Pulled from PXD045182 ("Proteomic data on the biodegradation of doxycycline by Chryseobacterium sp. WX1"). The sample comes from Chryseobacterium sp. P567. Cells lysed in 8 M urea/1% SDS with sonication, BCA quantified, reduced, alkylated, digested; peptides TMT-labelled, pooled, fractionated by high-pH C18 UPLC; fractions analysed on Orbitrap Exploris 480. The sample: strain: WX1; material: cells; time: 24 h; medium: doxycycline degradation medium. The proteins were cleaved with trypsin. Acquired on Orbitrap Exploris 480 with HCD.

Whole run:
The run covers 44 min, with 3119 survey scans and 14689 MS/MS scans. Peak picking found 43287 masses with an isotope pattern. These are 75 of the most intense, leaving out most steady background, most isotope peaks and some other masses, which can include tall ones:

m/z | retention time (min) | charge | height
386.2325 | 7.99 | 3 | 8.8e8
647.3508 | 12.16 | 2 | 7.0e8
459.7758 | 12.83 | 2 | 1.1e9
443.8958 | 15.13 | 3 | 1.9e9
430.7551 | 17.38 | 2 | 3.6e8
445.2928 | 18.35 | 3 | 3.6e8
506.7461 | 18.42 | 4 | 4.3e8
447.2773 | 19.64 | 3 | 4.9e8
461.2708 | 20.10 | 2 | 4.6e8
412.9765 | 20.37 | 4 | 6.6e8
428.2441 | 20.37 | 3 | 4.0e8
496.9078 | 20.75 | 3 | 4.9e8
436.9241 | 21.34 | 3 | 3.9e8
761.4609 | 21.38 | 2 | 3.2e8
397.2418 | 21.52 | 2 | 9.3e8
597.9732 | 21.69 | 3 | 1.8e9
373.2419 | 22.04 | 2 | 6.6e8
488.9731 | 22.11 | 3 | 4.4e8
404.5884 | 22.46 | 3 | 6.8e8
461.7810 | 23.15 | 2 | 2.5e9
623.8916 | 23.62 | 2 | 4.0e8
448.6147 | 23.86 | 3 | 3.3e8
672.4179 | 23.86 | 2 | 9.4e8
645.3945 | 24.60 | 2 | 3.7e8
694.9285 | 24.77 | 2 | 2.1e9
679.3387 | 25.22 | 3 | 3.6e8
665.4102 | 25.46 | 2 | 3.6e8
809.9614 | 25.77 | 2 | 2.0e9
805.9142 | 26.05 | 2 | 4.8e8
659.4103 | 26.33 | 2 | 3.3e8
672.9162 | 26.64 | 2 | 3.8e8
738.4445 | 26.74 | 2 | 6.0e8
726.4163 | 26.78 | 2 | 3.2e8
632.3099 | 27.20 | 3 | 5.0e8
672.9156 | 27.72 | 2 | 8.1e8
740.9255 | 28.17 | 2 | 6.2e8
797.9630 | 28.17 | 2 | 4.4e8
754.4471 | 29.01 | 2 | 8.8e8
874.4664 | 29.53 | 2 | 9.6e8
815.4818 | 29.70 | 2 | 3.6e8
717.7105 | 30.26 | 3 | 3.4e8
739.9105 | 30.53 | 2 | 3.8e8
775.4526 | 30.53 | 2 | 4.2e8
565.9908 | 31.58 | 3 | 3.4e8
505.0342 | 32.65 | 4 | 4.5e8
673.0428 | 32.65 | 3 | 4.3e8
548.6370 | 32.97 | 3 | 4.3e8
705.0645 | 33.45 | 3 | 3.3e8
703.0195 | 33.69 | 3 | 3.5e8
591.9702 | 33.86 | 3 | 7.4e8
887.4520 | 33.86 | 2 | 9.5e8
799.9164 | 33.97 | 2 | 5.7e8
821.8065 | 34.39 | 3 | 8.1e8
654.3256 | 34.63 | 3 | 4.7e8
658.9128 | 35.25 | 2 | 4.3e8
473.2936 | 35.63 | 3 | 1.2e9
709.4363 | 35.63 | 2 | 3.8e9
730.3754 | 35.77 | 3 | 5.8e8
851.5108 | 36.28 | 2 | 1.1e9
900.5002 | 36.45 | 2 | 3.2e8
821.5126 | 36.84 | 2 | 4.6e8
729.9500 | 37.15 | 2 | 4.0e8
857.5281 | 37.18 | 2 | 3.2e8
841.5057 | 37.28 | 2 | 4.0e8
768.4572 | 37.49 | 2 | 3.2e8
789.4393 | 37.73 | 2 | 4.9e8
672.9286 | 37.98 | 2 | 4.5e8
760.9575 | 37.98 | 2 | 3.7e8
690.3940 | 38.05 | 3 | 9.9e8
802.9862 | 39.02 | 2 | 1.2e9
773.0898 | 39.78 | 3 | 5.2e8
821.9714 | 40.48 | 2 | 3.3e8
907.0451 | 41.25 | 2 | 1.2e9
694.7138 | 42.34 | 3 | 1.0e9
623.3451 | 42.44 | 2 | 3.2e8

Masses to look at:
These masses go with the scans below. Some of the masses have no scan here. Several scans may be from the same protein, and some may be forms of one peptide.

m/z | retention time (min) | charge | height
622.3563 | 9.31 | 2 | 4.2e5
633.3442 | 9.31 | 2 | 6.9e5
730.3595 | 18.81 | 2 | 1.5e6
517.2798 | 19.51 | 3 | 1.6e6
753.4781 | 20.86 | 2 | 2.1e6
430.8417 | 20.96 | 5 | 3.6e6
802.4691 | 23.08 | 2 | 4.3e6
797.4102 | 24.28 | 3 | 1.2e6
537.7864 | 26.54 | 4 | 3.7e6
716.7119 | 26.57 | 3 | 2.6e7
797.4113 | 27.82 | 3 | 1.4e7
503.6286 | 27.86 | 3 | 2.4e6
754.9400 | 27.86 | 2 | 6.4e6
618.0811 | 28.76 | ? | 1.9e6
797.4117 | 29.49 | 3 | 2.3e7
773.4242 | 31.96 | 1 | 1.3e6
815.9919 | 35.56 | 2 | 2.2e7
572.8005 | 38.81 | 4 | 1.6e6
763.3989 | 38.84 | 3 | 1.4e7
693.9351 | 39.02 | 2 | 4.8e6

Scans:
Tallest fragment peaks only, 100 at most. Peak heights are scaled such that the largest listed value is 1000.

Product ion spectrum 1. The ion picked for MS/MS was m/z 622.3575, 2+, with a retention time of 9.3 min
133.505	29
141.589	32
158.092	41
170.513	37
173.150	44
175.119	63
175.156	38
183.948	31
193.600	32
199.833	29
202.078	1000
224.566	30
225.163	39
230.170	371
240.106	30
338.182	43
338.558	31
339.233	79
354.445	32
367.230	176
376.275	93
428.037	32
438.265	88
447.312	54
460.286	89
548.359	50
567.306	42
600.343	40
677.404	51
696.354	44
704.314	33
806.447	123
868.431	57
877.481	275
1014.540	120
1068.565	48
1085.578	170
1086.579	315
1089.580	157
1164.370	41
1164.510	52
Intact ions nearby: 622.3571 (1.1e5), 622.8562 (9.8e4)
Possible peptides:
  [+229.1629]-HAEETAK[+229.1629] (probable)
From: TolC family protein (EU348_02915, A0A411DII2, Chryseobacterium indologenes)
Assigned peaks: {"cleaved tag": 230.17, "a1": 339.23, "b1": 367.23, "y1": 376.28, "b2": 438.27, "y2": 447.31, "y3": 548.36, "b3": 567.31, "y4": 677.40, "b4": 696.35, "y5": 806.45, "b6": 868.43, "y6": 877.48}

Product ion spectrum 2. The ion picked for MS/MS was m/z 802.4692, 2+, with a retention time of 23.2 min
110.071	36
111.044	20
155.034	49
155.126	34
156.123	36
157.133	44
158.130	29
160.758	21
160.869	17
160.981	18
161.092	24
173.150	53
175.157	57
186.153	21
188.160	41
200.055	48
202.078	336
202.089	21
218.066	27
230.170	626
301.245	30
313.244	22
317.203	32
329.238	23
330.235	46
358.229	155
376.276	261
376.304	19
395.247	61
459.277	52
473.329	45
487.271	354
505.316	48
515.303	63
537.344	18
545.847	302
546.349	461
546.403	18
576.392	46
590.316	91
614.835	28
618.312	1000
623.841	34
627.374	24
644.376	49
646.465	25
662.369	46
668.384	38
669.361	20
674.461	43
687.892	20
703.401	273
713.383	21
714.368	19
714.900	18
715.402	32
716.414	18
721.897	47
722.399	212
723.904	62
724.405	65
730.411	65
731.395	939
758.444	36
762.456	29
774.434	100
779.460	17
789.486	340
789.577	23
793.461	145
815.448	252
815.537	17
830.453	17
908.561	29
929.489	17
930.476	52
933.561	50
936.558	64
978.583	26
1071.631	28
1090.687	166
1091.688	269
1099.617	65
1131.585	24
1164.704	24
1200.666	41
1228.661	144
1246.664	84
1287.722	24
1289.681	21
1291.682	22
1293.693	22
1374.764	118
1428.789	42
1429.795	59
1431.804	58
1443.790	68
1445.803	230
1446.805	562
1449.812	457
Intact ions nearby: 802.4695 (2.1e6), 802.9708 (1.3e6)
Possible peptides:
  [+229.1629]-SK[+229.1629]DFYEK[+229.1629] (secure)
From: VOC family protein (EG352_06370, A0AAD0YUK6, Chryseobacterium indologenes)
Assigned peaks: {"cleaved tag": 230.17, "b1": 317.20, "y1": 376.28, "y2": 505.32, "b6^2+": 614.84, "y6^2+": 644.38, "a2": 646.47, "y3": 668.38, "b2": 674.46, "b3": 789.49, "parent-18^2+": 793.46, "y4": 815.45, "a4": 908.56, "y5": 930.48, "b4": 936.56, "a5": 1071.63, "b5": 1099.62, "a6": 1200.67, "b6": 1228.66, "y6": 1287.72}

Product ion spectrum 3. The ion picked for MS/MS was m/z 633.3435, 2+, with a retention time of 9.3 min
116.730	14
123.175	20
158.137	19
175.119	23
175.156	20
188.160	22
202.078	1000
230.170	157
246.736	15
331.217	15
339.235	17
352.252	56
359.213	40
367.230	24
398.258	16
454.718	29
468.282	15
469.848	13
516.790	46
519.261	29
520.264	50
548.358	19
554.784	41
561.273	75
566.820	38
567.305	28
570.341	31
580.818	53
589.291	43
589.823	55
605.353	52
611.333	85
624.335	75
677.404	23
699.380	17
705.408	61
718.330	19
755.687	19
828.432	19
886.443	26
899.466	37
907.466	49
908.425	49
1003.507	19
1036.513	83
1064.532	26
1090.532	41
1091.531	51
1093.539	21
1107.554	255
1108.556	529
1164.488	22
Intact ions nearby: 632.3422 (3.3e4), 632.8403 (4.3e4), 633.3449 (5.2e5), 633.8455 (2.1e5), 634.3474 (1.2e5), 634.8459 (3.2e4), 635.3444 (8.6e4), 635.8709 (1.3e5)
Possible peptides:
  [+229.1629]-HAEETAK[+229.1629] plus a sodium ion in place of a proton (+21.982 Da), site not determined (uncertain)
From: TolC family protein (EU348_02915, A0A411DII2, Chryseobacterium indologenes), if the peptide is right
Assigned peaks: {"cleaved tag": 230.17, "a1": 339.24, "b1": 367.23, "y3": 548.36, "b3": 589.29, "y4": 677.40, "b4": 718.33, "y5": 828.43, "y6": 899.47}

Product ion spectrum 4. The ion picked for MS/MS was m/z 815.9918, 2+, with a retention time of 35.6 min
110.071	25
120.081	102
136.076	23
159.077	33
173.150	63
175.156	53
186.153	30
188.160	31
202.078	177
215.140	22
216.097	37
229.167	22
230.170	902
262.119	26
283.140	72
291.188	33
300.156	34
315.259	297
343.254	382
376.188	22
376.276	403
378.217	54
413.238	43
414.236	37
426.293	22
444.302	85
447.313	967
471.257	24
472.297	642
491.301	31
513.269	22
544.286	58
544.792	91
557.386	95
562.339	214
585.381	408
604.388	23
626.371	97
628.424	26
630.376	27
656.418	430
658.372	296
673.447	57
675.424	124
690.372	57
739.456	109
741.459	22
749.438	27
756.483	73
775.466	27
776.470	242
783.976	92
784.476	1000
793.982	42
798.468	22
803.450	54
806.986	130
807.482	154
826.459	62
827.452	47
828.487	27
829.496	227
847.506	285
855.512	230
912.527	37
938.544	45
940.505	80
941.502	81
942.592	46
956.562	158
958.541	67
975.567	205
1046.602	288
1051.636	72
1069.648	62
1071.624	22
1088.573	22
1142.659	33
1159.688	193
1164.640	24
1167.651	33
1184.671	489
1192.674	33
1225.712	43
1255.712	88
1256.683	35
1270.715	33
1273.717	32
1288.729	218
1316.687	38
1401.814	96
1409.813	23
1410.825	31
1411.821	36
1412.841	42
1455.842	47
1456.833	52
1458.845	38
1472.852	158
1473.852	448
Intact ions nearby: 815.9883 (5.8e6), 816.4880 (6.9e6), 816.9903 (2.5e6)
Possible peptides:
  [+229.1629]-IELAQATLDAK[+229.1629] (secure)
From: TolC family protein (EU348_02915, A0A411DII2, Chryseobacterium indologenes)
Assigned peaks: {"TL internal": 215.14, "cleaved tag": 230.17, "LDA internal": 300.16, "a1": 315.26, "b1": 343.25, "y1": 376.28, "QATL internal": 414.24, "a2": 444.30, "y2": 447.31, "b2": 472.30, "a3": 557.39, "y3": 562.34, "b3": 585.38, "a4": 628.42, "b4": 656.42, "y4": 675.42, "a5": 756.48, "y5": 776.47, "b5": 784.48, "parent-18^2+": 806.99, "parent-17^2+": 807.48, "y6-18": 829.50, "y6": 847.51, "b6": 855.51, "b7-18": 938.54, "b7": 956.56, "y7-17": 958.54, "y7": 975.57, "y8": 1046.60, "b8-18": 1051.64, "b8": 1069.65, "y9-17": 1142.66, "y9": 1159.69, "b9-17": 1167.65, "b9": 1184.67, "b10": 1255.71, "y10-18": 1270.72, "y10": 1288.73}

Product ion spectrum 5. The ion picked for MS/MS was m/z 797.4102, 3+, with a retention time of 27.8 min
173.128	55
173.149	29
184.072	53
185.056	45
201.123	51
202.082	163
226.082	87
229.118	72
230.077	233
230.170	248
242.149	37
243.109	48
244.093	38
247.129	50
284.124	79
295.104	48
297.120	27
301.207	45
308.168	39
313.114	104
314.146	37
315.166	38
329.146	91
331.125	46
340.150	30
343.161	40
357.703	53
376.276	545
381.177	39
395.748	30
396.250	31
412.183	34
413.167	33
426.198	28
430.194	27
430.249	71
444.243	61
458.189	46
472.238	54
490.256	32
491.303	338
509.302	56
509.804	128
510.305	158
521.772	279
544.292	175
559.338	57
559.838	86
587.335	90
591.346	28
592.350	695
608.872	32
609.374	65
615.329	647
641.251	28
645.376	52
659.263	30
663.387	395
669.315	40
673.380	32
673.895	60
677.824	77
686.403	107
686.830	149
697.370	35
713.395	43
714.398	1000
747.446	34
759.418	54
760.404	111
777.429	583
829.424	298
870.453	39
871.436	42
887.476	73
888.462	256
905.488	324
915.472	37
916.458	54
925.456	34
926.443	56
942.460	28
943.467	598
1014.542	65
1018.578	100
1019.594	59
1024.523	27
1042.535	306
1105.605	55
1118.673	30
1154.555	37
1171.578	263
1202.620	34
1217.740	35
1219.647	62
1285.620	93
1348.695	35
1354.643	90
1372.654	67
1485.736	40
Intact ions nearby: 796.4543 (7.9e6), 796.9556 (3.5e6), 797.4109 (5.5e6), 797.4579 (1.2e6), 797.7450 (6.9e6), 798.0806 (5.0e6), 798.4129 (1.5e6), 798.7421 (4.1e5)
Possible peptides:
  [+229.1629]-AENAVN[+0.9840]NVENSLQNATDK[+229.1629] (secure)
From: YtxH domain-containing protein (EU348_21415, A0A411DTF5, Chryseobacterium indologenes)
Assigned peaks: {"SL-28 internal": 173.13, "NS-18 internal": 184.07, "SL internal": 201.12, "NS internal": 202.08, "EN-18 internal": 226.08, "VE internal": 229.12, "N[+0.9840]N internal": 230.08, "cleaved tag": 230.17, "LQ internal": 242.15, "QN internal": 243.11, "EN internal": 244.09, "b1": 301.21, "ENS-18 internal": 313.11, "QNA internal": 314.15, "NSL internal": 315.17, "VN[+0.9840]N internal": 329.15, "ENS internal": 331.13, "NVE internal": 343.16, "y1": 376.28, "VENS internal": 430.19, "b2": 430.25, "y6-18^2+": 444.24, "N[+0.9840]NVE internal": 458.19, "y2": 491.30, "b3": 544.29, "a4": 587.34, "y3": 592.35, "b4": 615.33, "y4-18": 645.38, "y4": 663.39, "a5": 686.40, "b5-17": 697.37, "b5": 714.40, "y5-18": 759.42, "y5-17": 760.40, "y5": 777.43, "b6": 829.42, "y6-18": 887.48, "y6": 905.49, "a7": 915.47, "b7-18": 925.46, "b7-17": 926.44, "b7": 943.47, "a8": 1014.54, "y7": 1018.58, "b8-18": 1024.52, "b8": 1042.54, "y8": 1105.61, "b9-17": 1154.56, "b9": 1171.58, "y9-17": 1202.62, "y9": 1219.65, "b10": 1285.62, "y10": 1348.70, "b11-18": 1354.64, "b11": 1372.65, "b12": 1485.74}

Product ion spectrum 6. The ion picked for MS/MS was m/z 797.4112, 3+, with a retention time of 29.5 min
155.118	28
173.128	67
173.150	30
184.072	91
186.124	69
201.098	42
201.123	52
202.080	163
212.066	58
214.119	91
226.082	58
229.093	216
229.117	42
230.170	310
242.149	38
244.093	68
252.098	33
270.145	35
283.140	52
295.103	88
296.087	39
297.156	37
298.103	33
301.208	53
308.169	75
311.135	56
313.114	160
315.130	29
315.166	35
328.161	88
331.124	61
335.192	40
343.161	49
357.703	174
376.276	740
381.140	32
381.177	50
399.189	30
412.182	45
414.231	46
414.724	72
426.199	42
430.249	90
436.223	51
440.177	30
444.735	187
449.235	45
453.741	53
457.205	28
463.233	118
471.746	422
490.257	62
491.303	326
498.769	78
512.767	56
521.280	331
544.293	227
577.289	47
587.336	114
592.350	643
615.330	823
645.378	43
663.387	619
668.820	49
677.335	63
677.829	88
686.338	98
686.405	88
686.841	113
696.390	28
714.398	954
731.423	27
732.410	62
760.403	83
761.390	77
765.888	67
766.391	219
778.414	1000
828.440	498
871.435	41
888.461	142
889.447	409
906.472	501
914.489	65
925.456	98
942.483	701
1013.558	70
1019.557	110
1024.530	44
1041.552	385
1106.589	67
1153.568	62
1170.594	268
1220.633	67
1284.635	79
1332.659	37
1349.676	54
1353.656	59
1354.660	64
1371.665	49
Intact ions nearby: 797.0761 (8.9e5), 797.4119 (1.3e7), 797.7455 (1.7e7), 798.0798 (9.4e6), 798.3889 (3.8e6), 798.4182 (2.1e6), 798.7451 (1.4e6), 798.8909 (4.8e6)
Same precursor as scan 5, but 2 min later. A modification may sit on another residue here, which would move the fragments between the two sites. The peaks in common include scan 5's b2, b3, b4, b5, y1, y2, y3 and y4.
Possible peptides:
  [+229.1629]-AENAVNNVENSLQN[+0.9840]ATDK[+229.1629] (secure)
From: YtxH domain-containing protein (EU348_21415, A0A411DTF5, Chryseobacterium indologenes)
Assigned peaks: {"SL-28 internal": 173.13, "NS-18 internal": 184.07, "VN-28 internal": 186.12, "NN-28 internal": 201.10, "SL internal": 201.12, "NS internal": 202.08, "VN internal": 214.12, "EN-18 internal": 226.08, "NN internal": 229.09, "VE internal": 229.12, "cleaved tag": 230.17, "LQ internal": 242.15, "EN internal": 244.09, "NSL-18 internal": 297.16, "b1": 301.21, "ENS-18 internal": 313.11, "ENA internal": 315.13, "NSL internal": 315.17, "VNN internal": 328.16, "ENS internal": 331.12, "NVE internal": 343.16, "y1": 376.28, "b2": 430.25, "y6-18^2+": 444.74, "y6^2+": 453.74, "NNVE internal": 457.21, "y2": 491.30, "b3": 544.29, "a4": 587.34, "y3": 592.35, "b4": 615.33, "y4-18": 645.38, "y4": 663.39, "a5": 686.41, "b5-18": 696.39, "b5": 714.40, "y5-18": 760.40, "y5-17": 761.39, "y5": 778.41, "b6": 828.44, "y6-17": 889.45, "y6": 906.47, "a7": 914.49, "b7-17": 925.46, "b7": 942.48, "a8": 1013.56, "y7": 1019.56, "b8-17": 1024.53, "b8": 1041.55, "y8": 1106.59, "b9-17": 1153.57, "b9": 1170.59, "y9": 1220.63, "b10": 1284.64, "y10-17": 1332.66, "y10": 1349.68, "b11-18": 1353.66, "b11-18 iso1": 1354.66, "b11": 1371.67}

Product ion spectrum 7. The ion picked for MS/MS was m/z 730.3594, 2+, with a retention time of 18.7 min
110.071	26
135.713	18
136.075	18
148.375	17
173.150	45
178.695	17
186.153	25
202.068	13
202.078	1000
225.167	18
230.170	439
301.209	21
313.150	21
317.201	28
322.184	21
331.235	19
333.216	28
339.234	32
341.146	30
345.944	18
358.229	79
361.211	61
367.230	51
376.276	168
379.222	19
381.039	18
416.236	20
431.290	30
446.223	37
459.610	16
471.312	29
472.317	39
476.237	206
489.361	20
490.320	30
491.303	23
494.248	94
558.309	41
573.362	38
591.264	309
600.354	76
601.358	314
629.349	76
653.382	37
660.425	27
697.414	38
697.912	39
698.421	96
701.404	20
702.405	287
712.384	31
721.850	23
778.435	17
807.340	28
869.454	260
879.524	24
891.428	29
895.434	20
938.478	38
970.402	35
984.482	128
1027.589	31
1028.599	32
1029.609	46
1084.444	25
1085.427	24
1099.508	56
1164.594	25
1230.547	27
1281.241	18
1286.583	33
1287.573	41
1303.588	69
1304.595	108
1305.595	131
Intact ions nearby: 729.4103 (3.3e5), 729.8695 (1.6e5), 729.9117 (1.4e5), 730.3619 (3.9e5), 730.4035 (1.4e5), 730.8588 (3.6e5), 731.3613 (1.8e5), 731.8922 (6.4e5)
Possible peptides:
  [+229.1629]-MN[+0.9840]N[+0.9840]SEYNK[+229.1629] (secure)
From: YtxH domain-containing protein (EU348_21415, A0A411DTF5, Chryseobacterium indologenes)
Assigned peaks: {"imm Y": 136.08, "cleaved tag": 230.17, "a1": 333.22, "b1": 361.21, "y1": 376.28, "b2": 476.24, "y2": 490.32, "b3": 591.26, "y3": 653.38, "parent-17^2+": 721.85, "b5": 807.34, "y5": 869.45, "b6": 970.40, "y6": 984.48, "b7": 1084.44, "y7": 1099.51}

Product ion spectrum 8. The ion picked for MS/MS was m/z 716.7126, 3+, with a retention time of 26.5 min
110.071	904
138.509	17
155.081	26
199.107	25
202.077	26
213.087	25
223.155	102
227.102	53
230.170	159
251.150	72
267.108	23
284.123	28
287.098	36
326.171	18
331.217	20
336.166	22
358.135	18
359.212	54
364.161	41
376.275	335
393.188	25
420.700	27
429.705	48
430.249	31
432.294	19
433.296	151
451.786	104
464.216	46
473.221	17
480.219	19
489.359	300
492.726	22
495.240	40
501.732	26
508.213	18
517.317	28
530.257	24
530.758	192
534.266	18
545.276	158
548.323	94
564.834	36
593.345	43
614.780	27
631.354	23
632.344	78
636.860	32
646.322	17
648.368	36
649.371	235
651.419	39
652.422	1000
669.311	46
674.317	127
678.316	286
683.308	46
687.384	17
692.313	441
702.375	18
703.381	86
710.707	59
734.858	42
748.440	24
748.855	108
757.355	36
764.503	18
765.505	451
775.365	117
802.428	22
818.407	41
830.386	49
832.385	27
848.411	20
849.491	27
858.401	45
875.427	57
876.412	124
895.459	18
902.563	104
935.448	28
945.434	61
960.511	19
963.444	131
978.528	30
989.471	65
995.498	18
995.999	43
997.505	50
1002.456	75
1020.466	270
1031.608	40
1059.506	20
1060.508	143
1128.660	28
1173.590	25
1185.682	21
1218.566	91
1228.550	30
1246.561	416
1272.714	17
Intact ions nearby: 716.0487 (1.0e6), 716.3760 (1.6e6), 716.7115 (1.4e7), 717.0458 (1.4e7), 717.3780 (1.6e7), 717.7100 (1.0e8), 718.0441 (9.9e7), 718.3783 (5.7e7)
Possible peptides:
  [+229.1629]-EADETTSGPEHIYLK[+229.1629] (secure)
From: VOC family protein (EG352_06370, A0AAD0YUK6, Chryseobacterium indologenes)
Assigned peaks: {"imm H": 110.07, "GP internal": 155.08, "PE-28 internal": 199.11, "HI-28 internal": 223.16, "PE internal": 227.10, "cleaved tag": 230.17, "HI internal": 251.15, "EH internal": 267.11, "GPE internal": 284.12, "a1": 331.22, "b1": 359.21, "PEH internal": 364.16, "y1": 376.28, "b2": 430.25, "y5^2+": 451.79, "y2": 489.36, "b3": 545.28, "y7^2+": 564.83, "y8^2+": 593.35, "y9^2+": 636.86, "a4": 646.32, "y3": 652.42, "b4": 674.32, "b11-18^2+": 683.31, "y10^2+": 687.38, "b11^2+": 692.31, "parent-18^3+": 710.71, "b12^2+": 748.86, "b5-18": 757.36, "y4": 765.51, "b5": 775.37, "y12^2+": 802.43, "b13^2+": 830.39, "b6-18": 858.40, "b6": 876.41, "y14^2+": 895.46, "y5": 902.56, "a7": 935.45, "b7-18": 945.43, "b7": 963.44, "b8-18": 1002.46, "b8": 1020.47, "y6": 1031.61, "y7": 1128.66, "y8": 1185.68, "a10": 1218.57, "b10-18": 1228.55, "b10": 1246.56, "y9": 1272.71}

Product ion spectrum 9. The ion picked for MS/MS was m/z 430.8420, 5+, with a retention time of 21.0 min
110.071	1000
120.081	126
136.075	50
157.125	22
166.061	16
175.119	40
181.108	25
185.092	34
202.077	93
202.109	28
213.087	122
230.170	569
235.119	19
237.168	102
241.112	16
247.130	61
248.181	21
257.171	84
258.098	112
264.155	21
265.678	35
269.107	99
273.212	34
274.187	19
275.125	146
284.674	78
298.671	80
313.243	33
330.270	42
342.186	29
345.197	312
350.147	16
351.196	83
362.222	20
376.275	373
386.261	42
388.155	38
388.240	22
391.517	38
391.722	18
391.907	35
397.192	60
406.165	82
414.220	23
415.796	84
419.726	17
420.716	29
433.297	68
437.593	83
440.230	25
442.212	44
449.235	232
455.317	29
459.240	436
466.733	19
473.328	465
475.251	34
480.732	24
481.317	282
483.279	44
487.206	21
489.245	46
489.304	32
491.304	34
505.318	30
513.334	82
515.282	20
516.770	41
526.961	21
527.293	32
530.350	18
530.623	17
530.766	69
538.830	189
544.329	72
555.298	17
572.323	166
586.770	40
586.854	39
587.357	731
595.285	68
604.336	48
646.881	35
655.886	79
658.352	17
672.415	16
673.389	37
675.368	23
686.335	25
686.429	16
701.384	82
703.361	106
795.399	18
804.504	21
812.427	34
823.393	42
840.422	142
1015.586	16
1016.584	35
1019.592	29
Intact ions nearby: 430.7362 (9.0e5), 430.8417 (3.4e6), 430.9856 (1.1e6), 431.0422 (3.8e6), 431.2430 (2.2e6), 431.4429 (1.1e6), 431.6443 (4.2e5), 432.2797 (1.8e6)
Possible peptides:
  [+229.1629]-N[+0.9840]NLMHHPDMK[+229.1629]PK[+229.1629] (probable)
From: HD domain-containing protein (EU348_05200, A0A411DJS5, Chryseobacterium indologenes)
Assigned peaks: {"imm H": 110.07, "PD-28 internal": 185.09, "PD internal": 213.09, "cleaved tag": 230.17, "HP internal": 235.12, "y2^2+": 237.17, "MH-28 internal": 241.11, "HH-28 internal": 247.13, "MH internal": 269.11, "HH internal": 275.13, "b1": 345.20, "HPD internal": 350.15, "y1": 376.28, "y6^3+": 391.91, "b8^3+": 397.19, "MHH internal": 406.17, "y3^2+": 415.80, "b5^2+": 420.72, "y7^3+": 437.59, "b2-17": 442.21, "y2-18": 455.32, "b2": 459.24, "y2": 473.33, "b6-17^2+": 480.73, "y4^2+": 481.32, "y8^3+": 483.28, "HHPD internal": 487.21, "b6^2+": 489.25, "MK[+229.1629] internal": 489.30, "y9^3+": 526.96, "y9^3+ iso1": 527.29, "y5^2+": 538.83, "a3": 544.33, "b3-17": 555.30, "b3": 572.32, "b8-17^2+": 586.77, "y6^2+": 587.36, "b8^2+": 595.29, "DMK[+229.1629] internal": 604.34, "y7-18^2+": 646.88, "y7^2+": 655.89, "a4": 675.37, "b4-17": 686.34, "PDMK[+229.1629] internal": 701.38, "b4": 703.36, "a5": 812.43, "b5-17": 823.39, "b5": 840.42}

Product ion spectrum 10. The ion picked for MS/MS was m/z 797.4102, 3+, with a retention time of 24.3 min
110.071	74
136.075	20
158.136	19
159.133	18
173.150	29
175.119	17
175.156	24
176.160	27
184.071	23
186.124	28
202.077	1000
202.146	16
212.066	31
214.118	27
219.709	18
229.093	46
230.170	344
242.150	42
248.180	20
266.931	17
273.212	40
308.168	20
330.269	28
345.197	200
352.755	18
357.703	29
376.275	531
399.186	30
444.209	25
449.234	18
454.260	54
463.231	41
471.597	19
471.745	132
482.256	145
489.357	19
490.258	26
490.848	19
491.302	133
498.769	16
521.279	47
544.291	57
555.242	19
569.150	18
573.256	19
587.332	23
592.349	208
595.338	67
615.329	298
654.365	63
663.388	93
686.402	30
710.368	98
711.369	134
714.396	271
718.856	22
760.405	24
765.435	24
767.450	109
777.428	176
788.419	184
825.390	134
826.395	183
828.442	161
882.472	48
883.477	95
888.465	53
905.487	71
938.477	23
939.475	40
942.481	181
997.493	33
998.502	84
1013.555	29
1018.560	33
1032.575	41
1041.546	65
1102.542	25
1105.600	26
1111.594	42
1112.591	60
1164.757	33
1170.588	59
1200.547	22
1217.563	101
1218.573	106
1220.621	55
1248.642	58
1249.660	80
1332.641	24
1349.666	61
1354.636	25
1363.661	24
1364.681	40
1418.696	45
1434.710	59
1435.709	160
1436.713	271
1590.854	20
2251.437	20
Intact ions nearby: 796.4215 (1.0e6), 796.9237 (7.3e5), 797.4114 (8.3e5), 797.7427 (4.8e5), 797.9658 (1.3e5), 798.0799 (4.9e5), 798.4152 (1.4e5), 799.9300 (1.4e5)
The same precursor as scan 5, but 3 min earlier. A modification may sit on another residue here, which would move the fragments between the two sites. Shared peaks include scan 5's y1, y2, y3, y4, y5, y6, y7 and y8.
Possible peptides:
  [+229.1629]-AENAVNNVEN[+0.9840]SLQNATDK[+229.1629] (secure)
From: YtxH domain-containing protein (EU348_21415, A0A411DTF5, Chryseobacterium indologenes)
Assigned peaks: {"cleaved tag": 230.17, "a1": 273.21, "y1": 376.28, "N[+0.9840]SLQ internal": 444.21, "y2": 491.30, "b3": 544.29, "a4": 587.33, "y3": 592.35, "b4": 615.33, "y4": 663.39, "a5": 686.40, "b5": 714.40, "y5-17": 760.41, "y5": 777.43, "b6": 828.44, "y6": 905.49, "b7": 942.48, "a8": 1013.56, "y7": 1018.56, "b8": 1041.55, "y8": 1105.60, "b9": 1170.59, "y9": 1220.62, "y10-17": 1332.64, "y10": 1349.67, "b11-18": 1354.64}

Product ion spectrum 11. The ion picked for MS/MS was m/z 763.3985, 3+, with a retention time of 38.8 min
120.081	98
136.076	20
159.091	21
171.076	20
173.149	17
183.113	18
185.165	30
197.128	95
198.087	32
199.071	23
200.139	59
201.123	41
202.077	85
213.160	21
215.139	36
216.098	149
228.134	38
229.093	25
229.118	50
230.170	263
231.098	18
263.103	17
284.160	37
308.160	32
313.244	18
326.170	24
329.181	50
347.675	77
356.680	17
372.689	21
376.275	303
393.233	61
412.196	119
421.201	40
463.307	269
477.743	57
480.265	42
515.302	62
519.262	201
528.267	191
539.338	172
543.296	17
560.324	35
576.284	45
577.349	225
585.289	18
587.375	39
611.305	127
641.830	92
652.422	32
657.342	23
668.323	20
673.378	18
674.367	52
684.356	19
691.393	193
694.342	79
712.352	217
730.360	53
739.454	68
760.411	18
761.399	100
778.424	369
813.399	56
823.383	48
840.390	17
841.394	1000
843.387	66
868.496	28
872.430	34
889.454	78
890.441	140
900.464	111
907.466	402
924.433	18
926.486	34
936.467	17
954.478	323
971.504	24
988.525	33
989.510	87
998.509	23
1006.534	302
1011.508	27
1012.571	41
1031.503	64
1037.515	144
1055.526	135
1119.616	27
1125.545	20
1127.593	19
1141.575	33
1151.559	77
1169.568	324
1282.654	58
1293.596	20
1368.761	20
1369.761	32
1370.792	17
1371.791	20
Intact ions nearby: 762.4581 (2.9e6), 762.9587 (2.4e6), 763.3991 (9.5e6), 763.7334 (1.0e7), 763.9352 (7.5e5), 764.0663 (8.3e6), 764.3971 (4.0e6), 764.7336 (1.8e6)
Possible peptides:
  [+229.1629]-YSMTEITNIVESNNSK[+229.1629] (secure)
From: CBS domain-containing protein (EU348_18830, A0A411DS05, Chryseobacterium indologenes)
Assigned peaks: {"imm Y": 136.08, "IV-28 internal": 185.17, "IT-18 internal": 197.13, "TN-18 internal": 198.09, "NI-28 internal": 200.14, "VE-28 internal": 201.12, "IV internal": 213.16, "IT internal": 215.14, "TN internal": 216.10, "NI internal": 228.13, "NN internal": 229.09, "VE internal": 229.12, "cleaved tag": 230.17, "TE internal": 231.10, "ITN internal": 329.18, "y1": 376.28, "b1": 393.23, "y2": 463.31, "b2": 480.27, "y3": 577.35, "b3": 611.31, "y4-18": 673.38, "y4-17": 674.37, "a4": 684.36, "y4": 691.39, "b4-18": 694.34, "b4": 712.35, "y5-18": 760.41, "y5-17": 761.40, "y5": 778.42, "a5": 813.40, "b5-18": 823.38, "b5": 841.39, "y6-18": 889.45, "y6-17": 890.44, "y6": 907.47, "a6": 926.49, "b6-18": 936.47, "b6": 954.48, "y7-18": 988.53, "y7-17": 989.51, "y7": 1006.53, "b7-18": 1037.52, "b7": 1055.53, "y8": 1119.62, "a8": 1141.58, "b8-18": 1151.56, "b8": 1169.57, "b9": 1282.65}

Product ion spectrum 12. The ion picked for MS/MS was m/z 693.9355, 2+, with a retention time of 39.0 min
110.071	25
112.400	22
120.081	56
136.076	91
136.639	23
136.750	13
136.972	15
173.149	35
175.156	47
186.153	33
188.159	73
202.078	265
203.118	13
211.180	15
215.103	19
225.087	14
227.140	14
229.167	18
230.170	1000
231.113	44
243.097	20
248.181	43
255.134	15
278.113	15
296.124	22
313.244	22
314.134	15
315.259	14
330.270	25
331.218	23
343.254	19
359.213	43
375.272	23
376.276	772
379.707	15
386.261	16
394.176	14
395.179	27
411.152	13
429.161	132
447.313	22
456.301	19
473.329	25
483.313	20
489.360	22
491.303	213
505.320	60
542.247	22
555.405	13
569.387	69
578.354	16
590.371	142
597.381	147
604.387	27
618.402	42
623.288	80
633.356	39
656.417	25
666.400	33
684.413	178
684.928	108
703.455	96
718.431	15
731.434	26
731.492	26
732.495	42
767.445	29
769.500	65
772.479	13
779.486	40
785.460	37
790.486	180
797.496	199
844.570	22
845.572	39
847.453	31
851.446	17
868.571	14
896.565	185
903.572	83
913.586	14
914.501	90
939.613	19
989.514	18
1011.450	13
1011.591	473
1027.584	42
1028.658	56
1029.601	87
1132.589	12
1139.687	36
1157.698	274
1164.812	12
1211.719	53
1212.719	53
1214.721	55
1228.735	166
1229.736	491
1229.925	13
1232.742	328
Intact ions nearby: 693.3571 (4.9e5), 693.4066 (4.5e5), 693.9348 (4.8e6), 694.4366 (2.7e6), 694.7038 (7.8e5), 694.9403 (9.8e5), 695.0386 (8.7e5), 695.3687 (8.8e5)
Possible peptides: not identified

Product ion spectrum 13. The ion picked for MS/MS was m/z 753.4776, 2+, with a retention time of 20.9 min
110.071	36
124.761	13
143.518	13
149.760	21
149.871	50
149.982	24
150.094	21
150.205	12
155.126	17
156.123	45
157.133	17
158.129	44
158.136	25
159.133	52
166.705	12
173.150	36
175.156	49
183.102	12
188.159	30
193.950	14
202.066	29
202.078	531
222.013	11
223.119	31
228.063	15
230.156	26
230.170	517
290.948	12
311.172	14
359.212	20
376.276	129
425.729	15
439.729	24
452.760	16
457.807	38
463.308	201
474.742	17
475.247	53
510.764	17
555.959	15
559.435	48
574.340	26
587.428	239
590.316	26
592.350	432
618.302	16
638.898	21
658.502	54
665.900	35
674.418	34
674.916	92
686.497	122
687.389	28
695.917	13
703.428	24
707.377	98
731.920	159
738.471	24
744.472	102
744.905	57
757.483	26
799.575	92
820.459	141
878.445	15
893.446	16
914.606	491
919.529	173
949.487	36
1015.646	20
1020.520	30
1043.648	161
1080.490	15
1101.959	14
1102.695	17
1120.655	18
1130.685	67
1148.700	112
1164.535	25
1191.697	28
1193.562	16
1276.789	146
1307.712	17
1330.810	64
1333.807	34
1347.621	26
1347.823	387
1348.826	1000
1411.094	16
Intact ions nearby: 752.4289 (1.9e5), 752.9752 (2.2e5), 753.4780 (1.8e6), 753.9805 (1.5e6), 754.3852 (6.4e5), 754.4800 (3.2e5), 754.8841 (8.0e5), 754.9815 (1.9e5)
Possible peptides:
  [+229.1629]-K[+229.1629]VLDESK[+229.1629] (secure)
From: TolC family protein (EU348_02915, A0A411DII2, Chryseobacterium indologenes)
Assigned peaks: {"cleaved tag": 230.17, "y1": 376.28, "b4^2+": 457.81, "y2": 463.31, "a1": 559.44, "y3-18": 574.34, "b1": 587.43, "y3": 592.35, "a2": 658.50, "b2": 686.50, "y4": 707.38, "parent-18^2+": 744.47, "b3": 799.58, "y5": 820.46, "b4": 914.61, "y6": 919.53, "b5": 1043.65, "b6": 1130.69}

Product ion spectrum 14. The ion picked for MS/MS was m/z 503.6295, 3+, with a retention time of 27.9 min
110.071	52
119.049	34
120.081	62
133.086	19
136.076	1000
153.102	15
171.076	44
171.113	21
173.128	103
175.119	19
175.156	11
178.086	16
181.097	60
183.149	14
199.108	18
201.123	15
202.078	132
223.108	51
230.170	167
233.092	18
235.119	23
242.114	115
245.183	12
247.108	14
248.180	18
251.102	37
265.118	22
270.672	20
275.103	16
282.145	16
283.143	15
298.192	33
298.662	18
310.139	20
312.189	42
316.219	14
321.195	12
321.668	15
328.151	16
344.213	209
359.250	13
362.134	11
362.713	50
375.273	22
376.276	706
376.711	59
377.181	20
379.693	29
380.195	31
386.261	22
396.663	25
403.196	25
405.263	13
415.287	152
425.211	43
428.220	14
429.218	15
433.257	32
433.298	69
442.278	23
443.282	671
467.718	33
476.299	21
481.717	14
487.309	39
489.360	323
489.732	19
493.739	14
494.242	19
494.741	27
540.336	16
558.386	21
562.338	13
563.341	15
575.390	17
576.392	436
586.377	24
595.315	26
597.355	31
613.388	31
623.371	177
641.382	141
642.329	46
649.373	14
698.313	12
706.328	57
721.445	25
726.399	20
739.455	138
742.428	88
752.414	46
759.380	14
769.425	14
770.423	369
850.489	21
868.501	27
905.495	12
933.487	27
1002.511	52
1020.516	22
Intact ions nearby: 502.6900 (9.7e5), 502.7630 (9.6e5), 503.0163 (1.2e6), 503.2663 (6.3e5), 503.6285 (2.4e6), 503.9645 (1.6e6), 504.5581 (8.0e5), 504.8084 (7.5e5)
Possible peptides:
  [+229.1629]-NVPTEYSIK[+229.1629] (secure)
From: M28 family peptidase (EU348_11050, A0A411DMT9, Chryseobacterium indologenes)
Assigned peaks: {"imm Y": 136.08, "PT-28 internal": 171.11, "SI-28 internal": 173.13, "PT-18 internal": 181.10, "PT internal": 199.11, "SI internal": 201.12, "YS-28 internal": 223.11, "cleaved tag": 230.17, "YS-18 internal": 233.09, "y2^2+": 245.18, "YS internal": 251.10, "PTE-18 internal": 310.14, "a1": 316.22, "PTE internal": 328.15, "b1": 344.21, "y1-17": 359.25, "y1": 376.28, "a2": 415.29, "b2": 443.28, "y2": 489.36, "b3": 540.34, "y3-18": 558.39, "y3": 576.39, "a4": 613.39, "b4-18": 623.37, "b4": 641.38, "y4-18": 721.45, "y4": 739.46, "a5": 742.43, "b5-18": 752.41, "b5": 770.42, "y5-18": 850.49, "y5": 868.50, "a6": 905.50, "b6": 933.49, "b7-18": 1002.51, "b7": 1020.52}

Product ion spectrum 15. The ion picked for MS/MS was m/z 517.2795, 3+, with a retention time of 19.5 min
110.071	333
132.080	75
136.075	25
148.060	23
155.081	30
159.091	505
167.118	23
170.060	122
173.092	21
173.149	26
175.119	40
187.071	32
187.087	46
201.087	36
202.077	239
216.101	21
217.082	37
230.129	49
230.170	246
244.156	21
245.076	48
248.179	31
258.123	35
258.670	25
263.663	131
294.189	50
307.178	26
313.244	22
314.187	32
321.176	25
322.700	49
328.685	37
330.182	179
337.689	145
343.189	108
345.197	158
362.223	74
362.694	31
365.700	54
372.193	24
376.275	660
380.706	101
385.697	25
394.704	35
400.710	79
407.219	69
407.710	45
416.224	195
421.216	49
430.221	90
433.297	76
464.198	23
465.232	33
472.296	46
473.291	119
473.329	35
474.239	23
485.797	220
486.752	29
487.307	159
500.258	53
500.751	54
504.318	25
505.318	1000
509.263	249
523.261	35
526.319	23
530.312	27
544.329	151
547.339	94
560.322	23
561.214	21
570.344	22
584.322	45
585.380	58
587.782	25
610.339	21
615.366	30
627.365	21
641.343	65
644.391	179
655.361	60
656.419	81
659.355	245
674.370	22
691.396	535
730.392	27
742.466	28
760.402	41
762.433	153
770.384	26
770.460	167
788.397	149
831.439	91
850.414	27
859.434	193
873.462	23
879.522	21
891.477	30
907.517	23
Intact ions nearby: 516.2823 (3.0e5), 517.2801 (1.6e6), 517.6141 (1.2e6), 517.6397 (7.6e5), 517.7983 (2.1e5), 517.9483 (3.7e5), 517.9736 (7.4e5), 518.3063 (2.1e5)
Possible peptides:
  DK[+229.1629]ADEAWEK[+229.1629] (secure)
From: YtxH domain-containing protein (EU348_21415, A0A411DTF5, Chryseobacterium indologenes)
Assigned peaks: {"imm W": 159.09, "EA-28 internal": 173.09, "AD internal": 187.07, "EA internal": 201.09, "DE-28 internal": 217.08, "AW-28 internal": 230.13, "cleaved tag": 230.17, "y2-18^2+": 244.16, "DE internal": 245.08, "AW internal": 258.12, "b3-18^2+": 263.66, "b4-18^2+": 321.18, "b4^2+": 330.18, "y3-17^2+": 337.69, "y1": 376.28, "b5-18^2+": 385.70, "b5^2+": 394.70, "b6-18^2+": 421.22, "b6^2+": 430.22, "b2": 473.29, "y2-18": 487.31, "y2": 505.32, "b7^2+": 523.26, "b3-18": 526.32, "b3": 544.33, "b8^2+": 587.78, "b4-18": 641.34, "b4": 659.36, "y3-17": 674.37, "y3": 691.40, "a5": 760.40, "y4": 762.43, "b5-18": 770.38, "b5": 788.40, "a6": 831.44, "b6": 859.43, "y5-18": 873.46, "y5": 891.48}

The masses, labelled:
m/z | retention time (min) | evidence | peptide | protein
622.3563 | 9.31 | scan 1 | [+229.1629]-HAEETAK[+229.1629] | TolC family protein (A0A411DII2)
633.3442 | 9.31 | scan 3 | [+229.1629]-HAEETAK[+229.1629] with a sodium ion in place of a proton (+21.982 Da); the site is not settled (only a guess) | TolC family protein (A0A411DII2), if the peptide is right
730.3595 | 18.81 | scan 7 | [+229.1629]-MN[+0.9840]N[+0.9840]SEYNK[+229.1629] | YtxH domain-containing protein (A0A411DTF5)
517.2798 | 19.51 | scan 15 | DK[+229.1629]ADEAWEK[+229.1629] | YtxH domain-containing protein (A0A411DTF5)
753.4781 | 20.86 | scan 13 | [+229.1629]-K[+229.1629]VLDESK[+229.1629] | TolC family protein (A0A411DII2)
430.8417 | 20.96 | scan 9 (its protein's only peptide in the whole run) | [+229.1629]-N[+0.9840]NLMHHPDMK[+229.1629]PK[+229.1629] | HD domain-containing protein (A0A411DJS5) (rests on one peptide)
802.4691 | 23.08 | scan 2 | [+229.1629]-SK[+229.1629]DFYEK[+229.1629] | VOC family protein (A0AAD0YUK6)
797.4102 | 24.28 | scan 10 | [+229.1629]-AENAVNNVEN[+0.9840]SLQNATDK[+229.1629] | YtxH domain-containing protein (A0A411DTF5)
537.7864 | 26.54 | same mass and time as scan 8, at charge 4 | [+229.1629]-EADETTSGPEHIYLK[+229.1629] | VOC family protein (A0AAD0YUK6)
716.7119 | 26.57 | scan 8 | [+229.1629]-EADETTSGPEHIYLK[+229.1629] | VOC family protein (A0AAD0YUK6)
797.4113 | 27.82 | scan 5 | [+229.1629]-AENAVN[+0.9840]NVENSLQNATDK[+229.1629] | YtxH domain-containing protein (A0A411DTF5)
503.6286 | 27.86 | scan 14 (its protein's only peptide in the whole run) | [+229.1629]-NVPTEYSIK[+229.1629] | M28 family peptidase (A0A411DMT9) (rests on one peptide)
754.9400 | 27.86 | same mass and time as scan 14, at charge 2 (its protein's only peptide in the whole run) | [+229.1629]-NVPTEYSIK[+229.1629] | M28 family peptidase (A0A411DMT9) (rests on one peptide)
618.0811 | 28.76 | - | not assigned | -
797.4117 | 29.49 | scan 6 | [+229.1629]-AENAVNNVENSLQN[+0.9840]ATDK[+229.1629] | YtxH domain-containing protein (A0A411DTF5)
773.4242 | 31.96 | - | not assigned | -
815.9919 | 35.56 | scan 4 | [+229.1629]-IELAQATLDAK[+229.1629] | TolC family protein (A0A411DII2)
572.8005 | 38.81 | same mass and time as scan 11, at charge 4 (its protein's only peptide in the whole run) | [+229.1629]-YSMTEITNIVESNNSK[+229.1629] | CBS domain-containing protein (A0A411DS05) (rests on one peptide)
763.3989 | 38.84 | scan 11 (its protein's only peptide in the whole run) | [+229.1629]-YSMTEITNIVESNNSK[+229.1629] | CBS domain-containing protein (A0A411DS05) (rests on one peptide)
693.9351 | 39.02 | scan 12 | not assigned | -

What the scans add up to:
- Scans 1, 4 and 13: 3 peptides of TolC family protein (EU348_02915, A0A411DII2, Chryseobacterium indologenes). These scans cover residues 170-176, 203-213 and 356-362 of its 472 residues. Scan 3 may belong here too.
- Scans 2 and 8: 2 peptides of VOC family protein (EG352_06370, A0AAD0YUK6, Chryseobacterium indologenes). These scans cover residues 18-24 and 96-110 of its 123 residues.
- Scans 5, 6, 7, 10 and 15: 3 peptides of YtxH domain-containing protein (EU348_21415, A0A411DTF5, Chryseobacterium indologenes). These scans cover residues 1-26 and 74-82 of its 99 residues.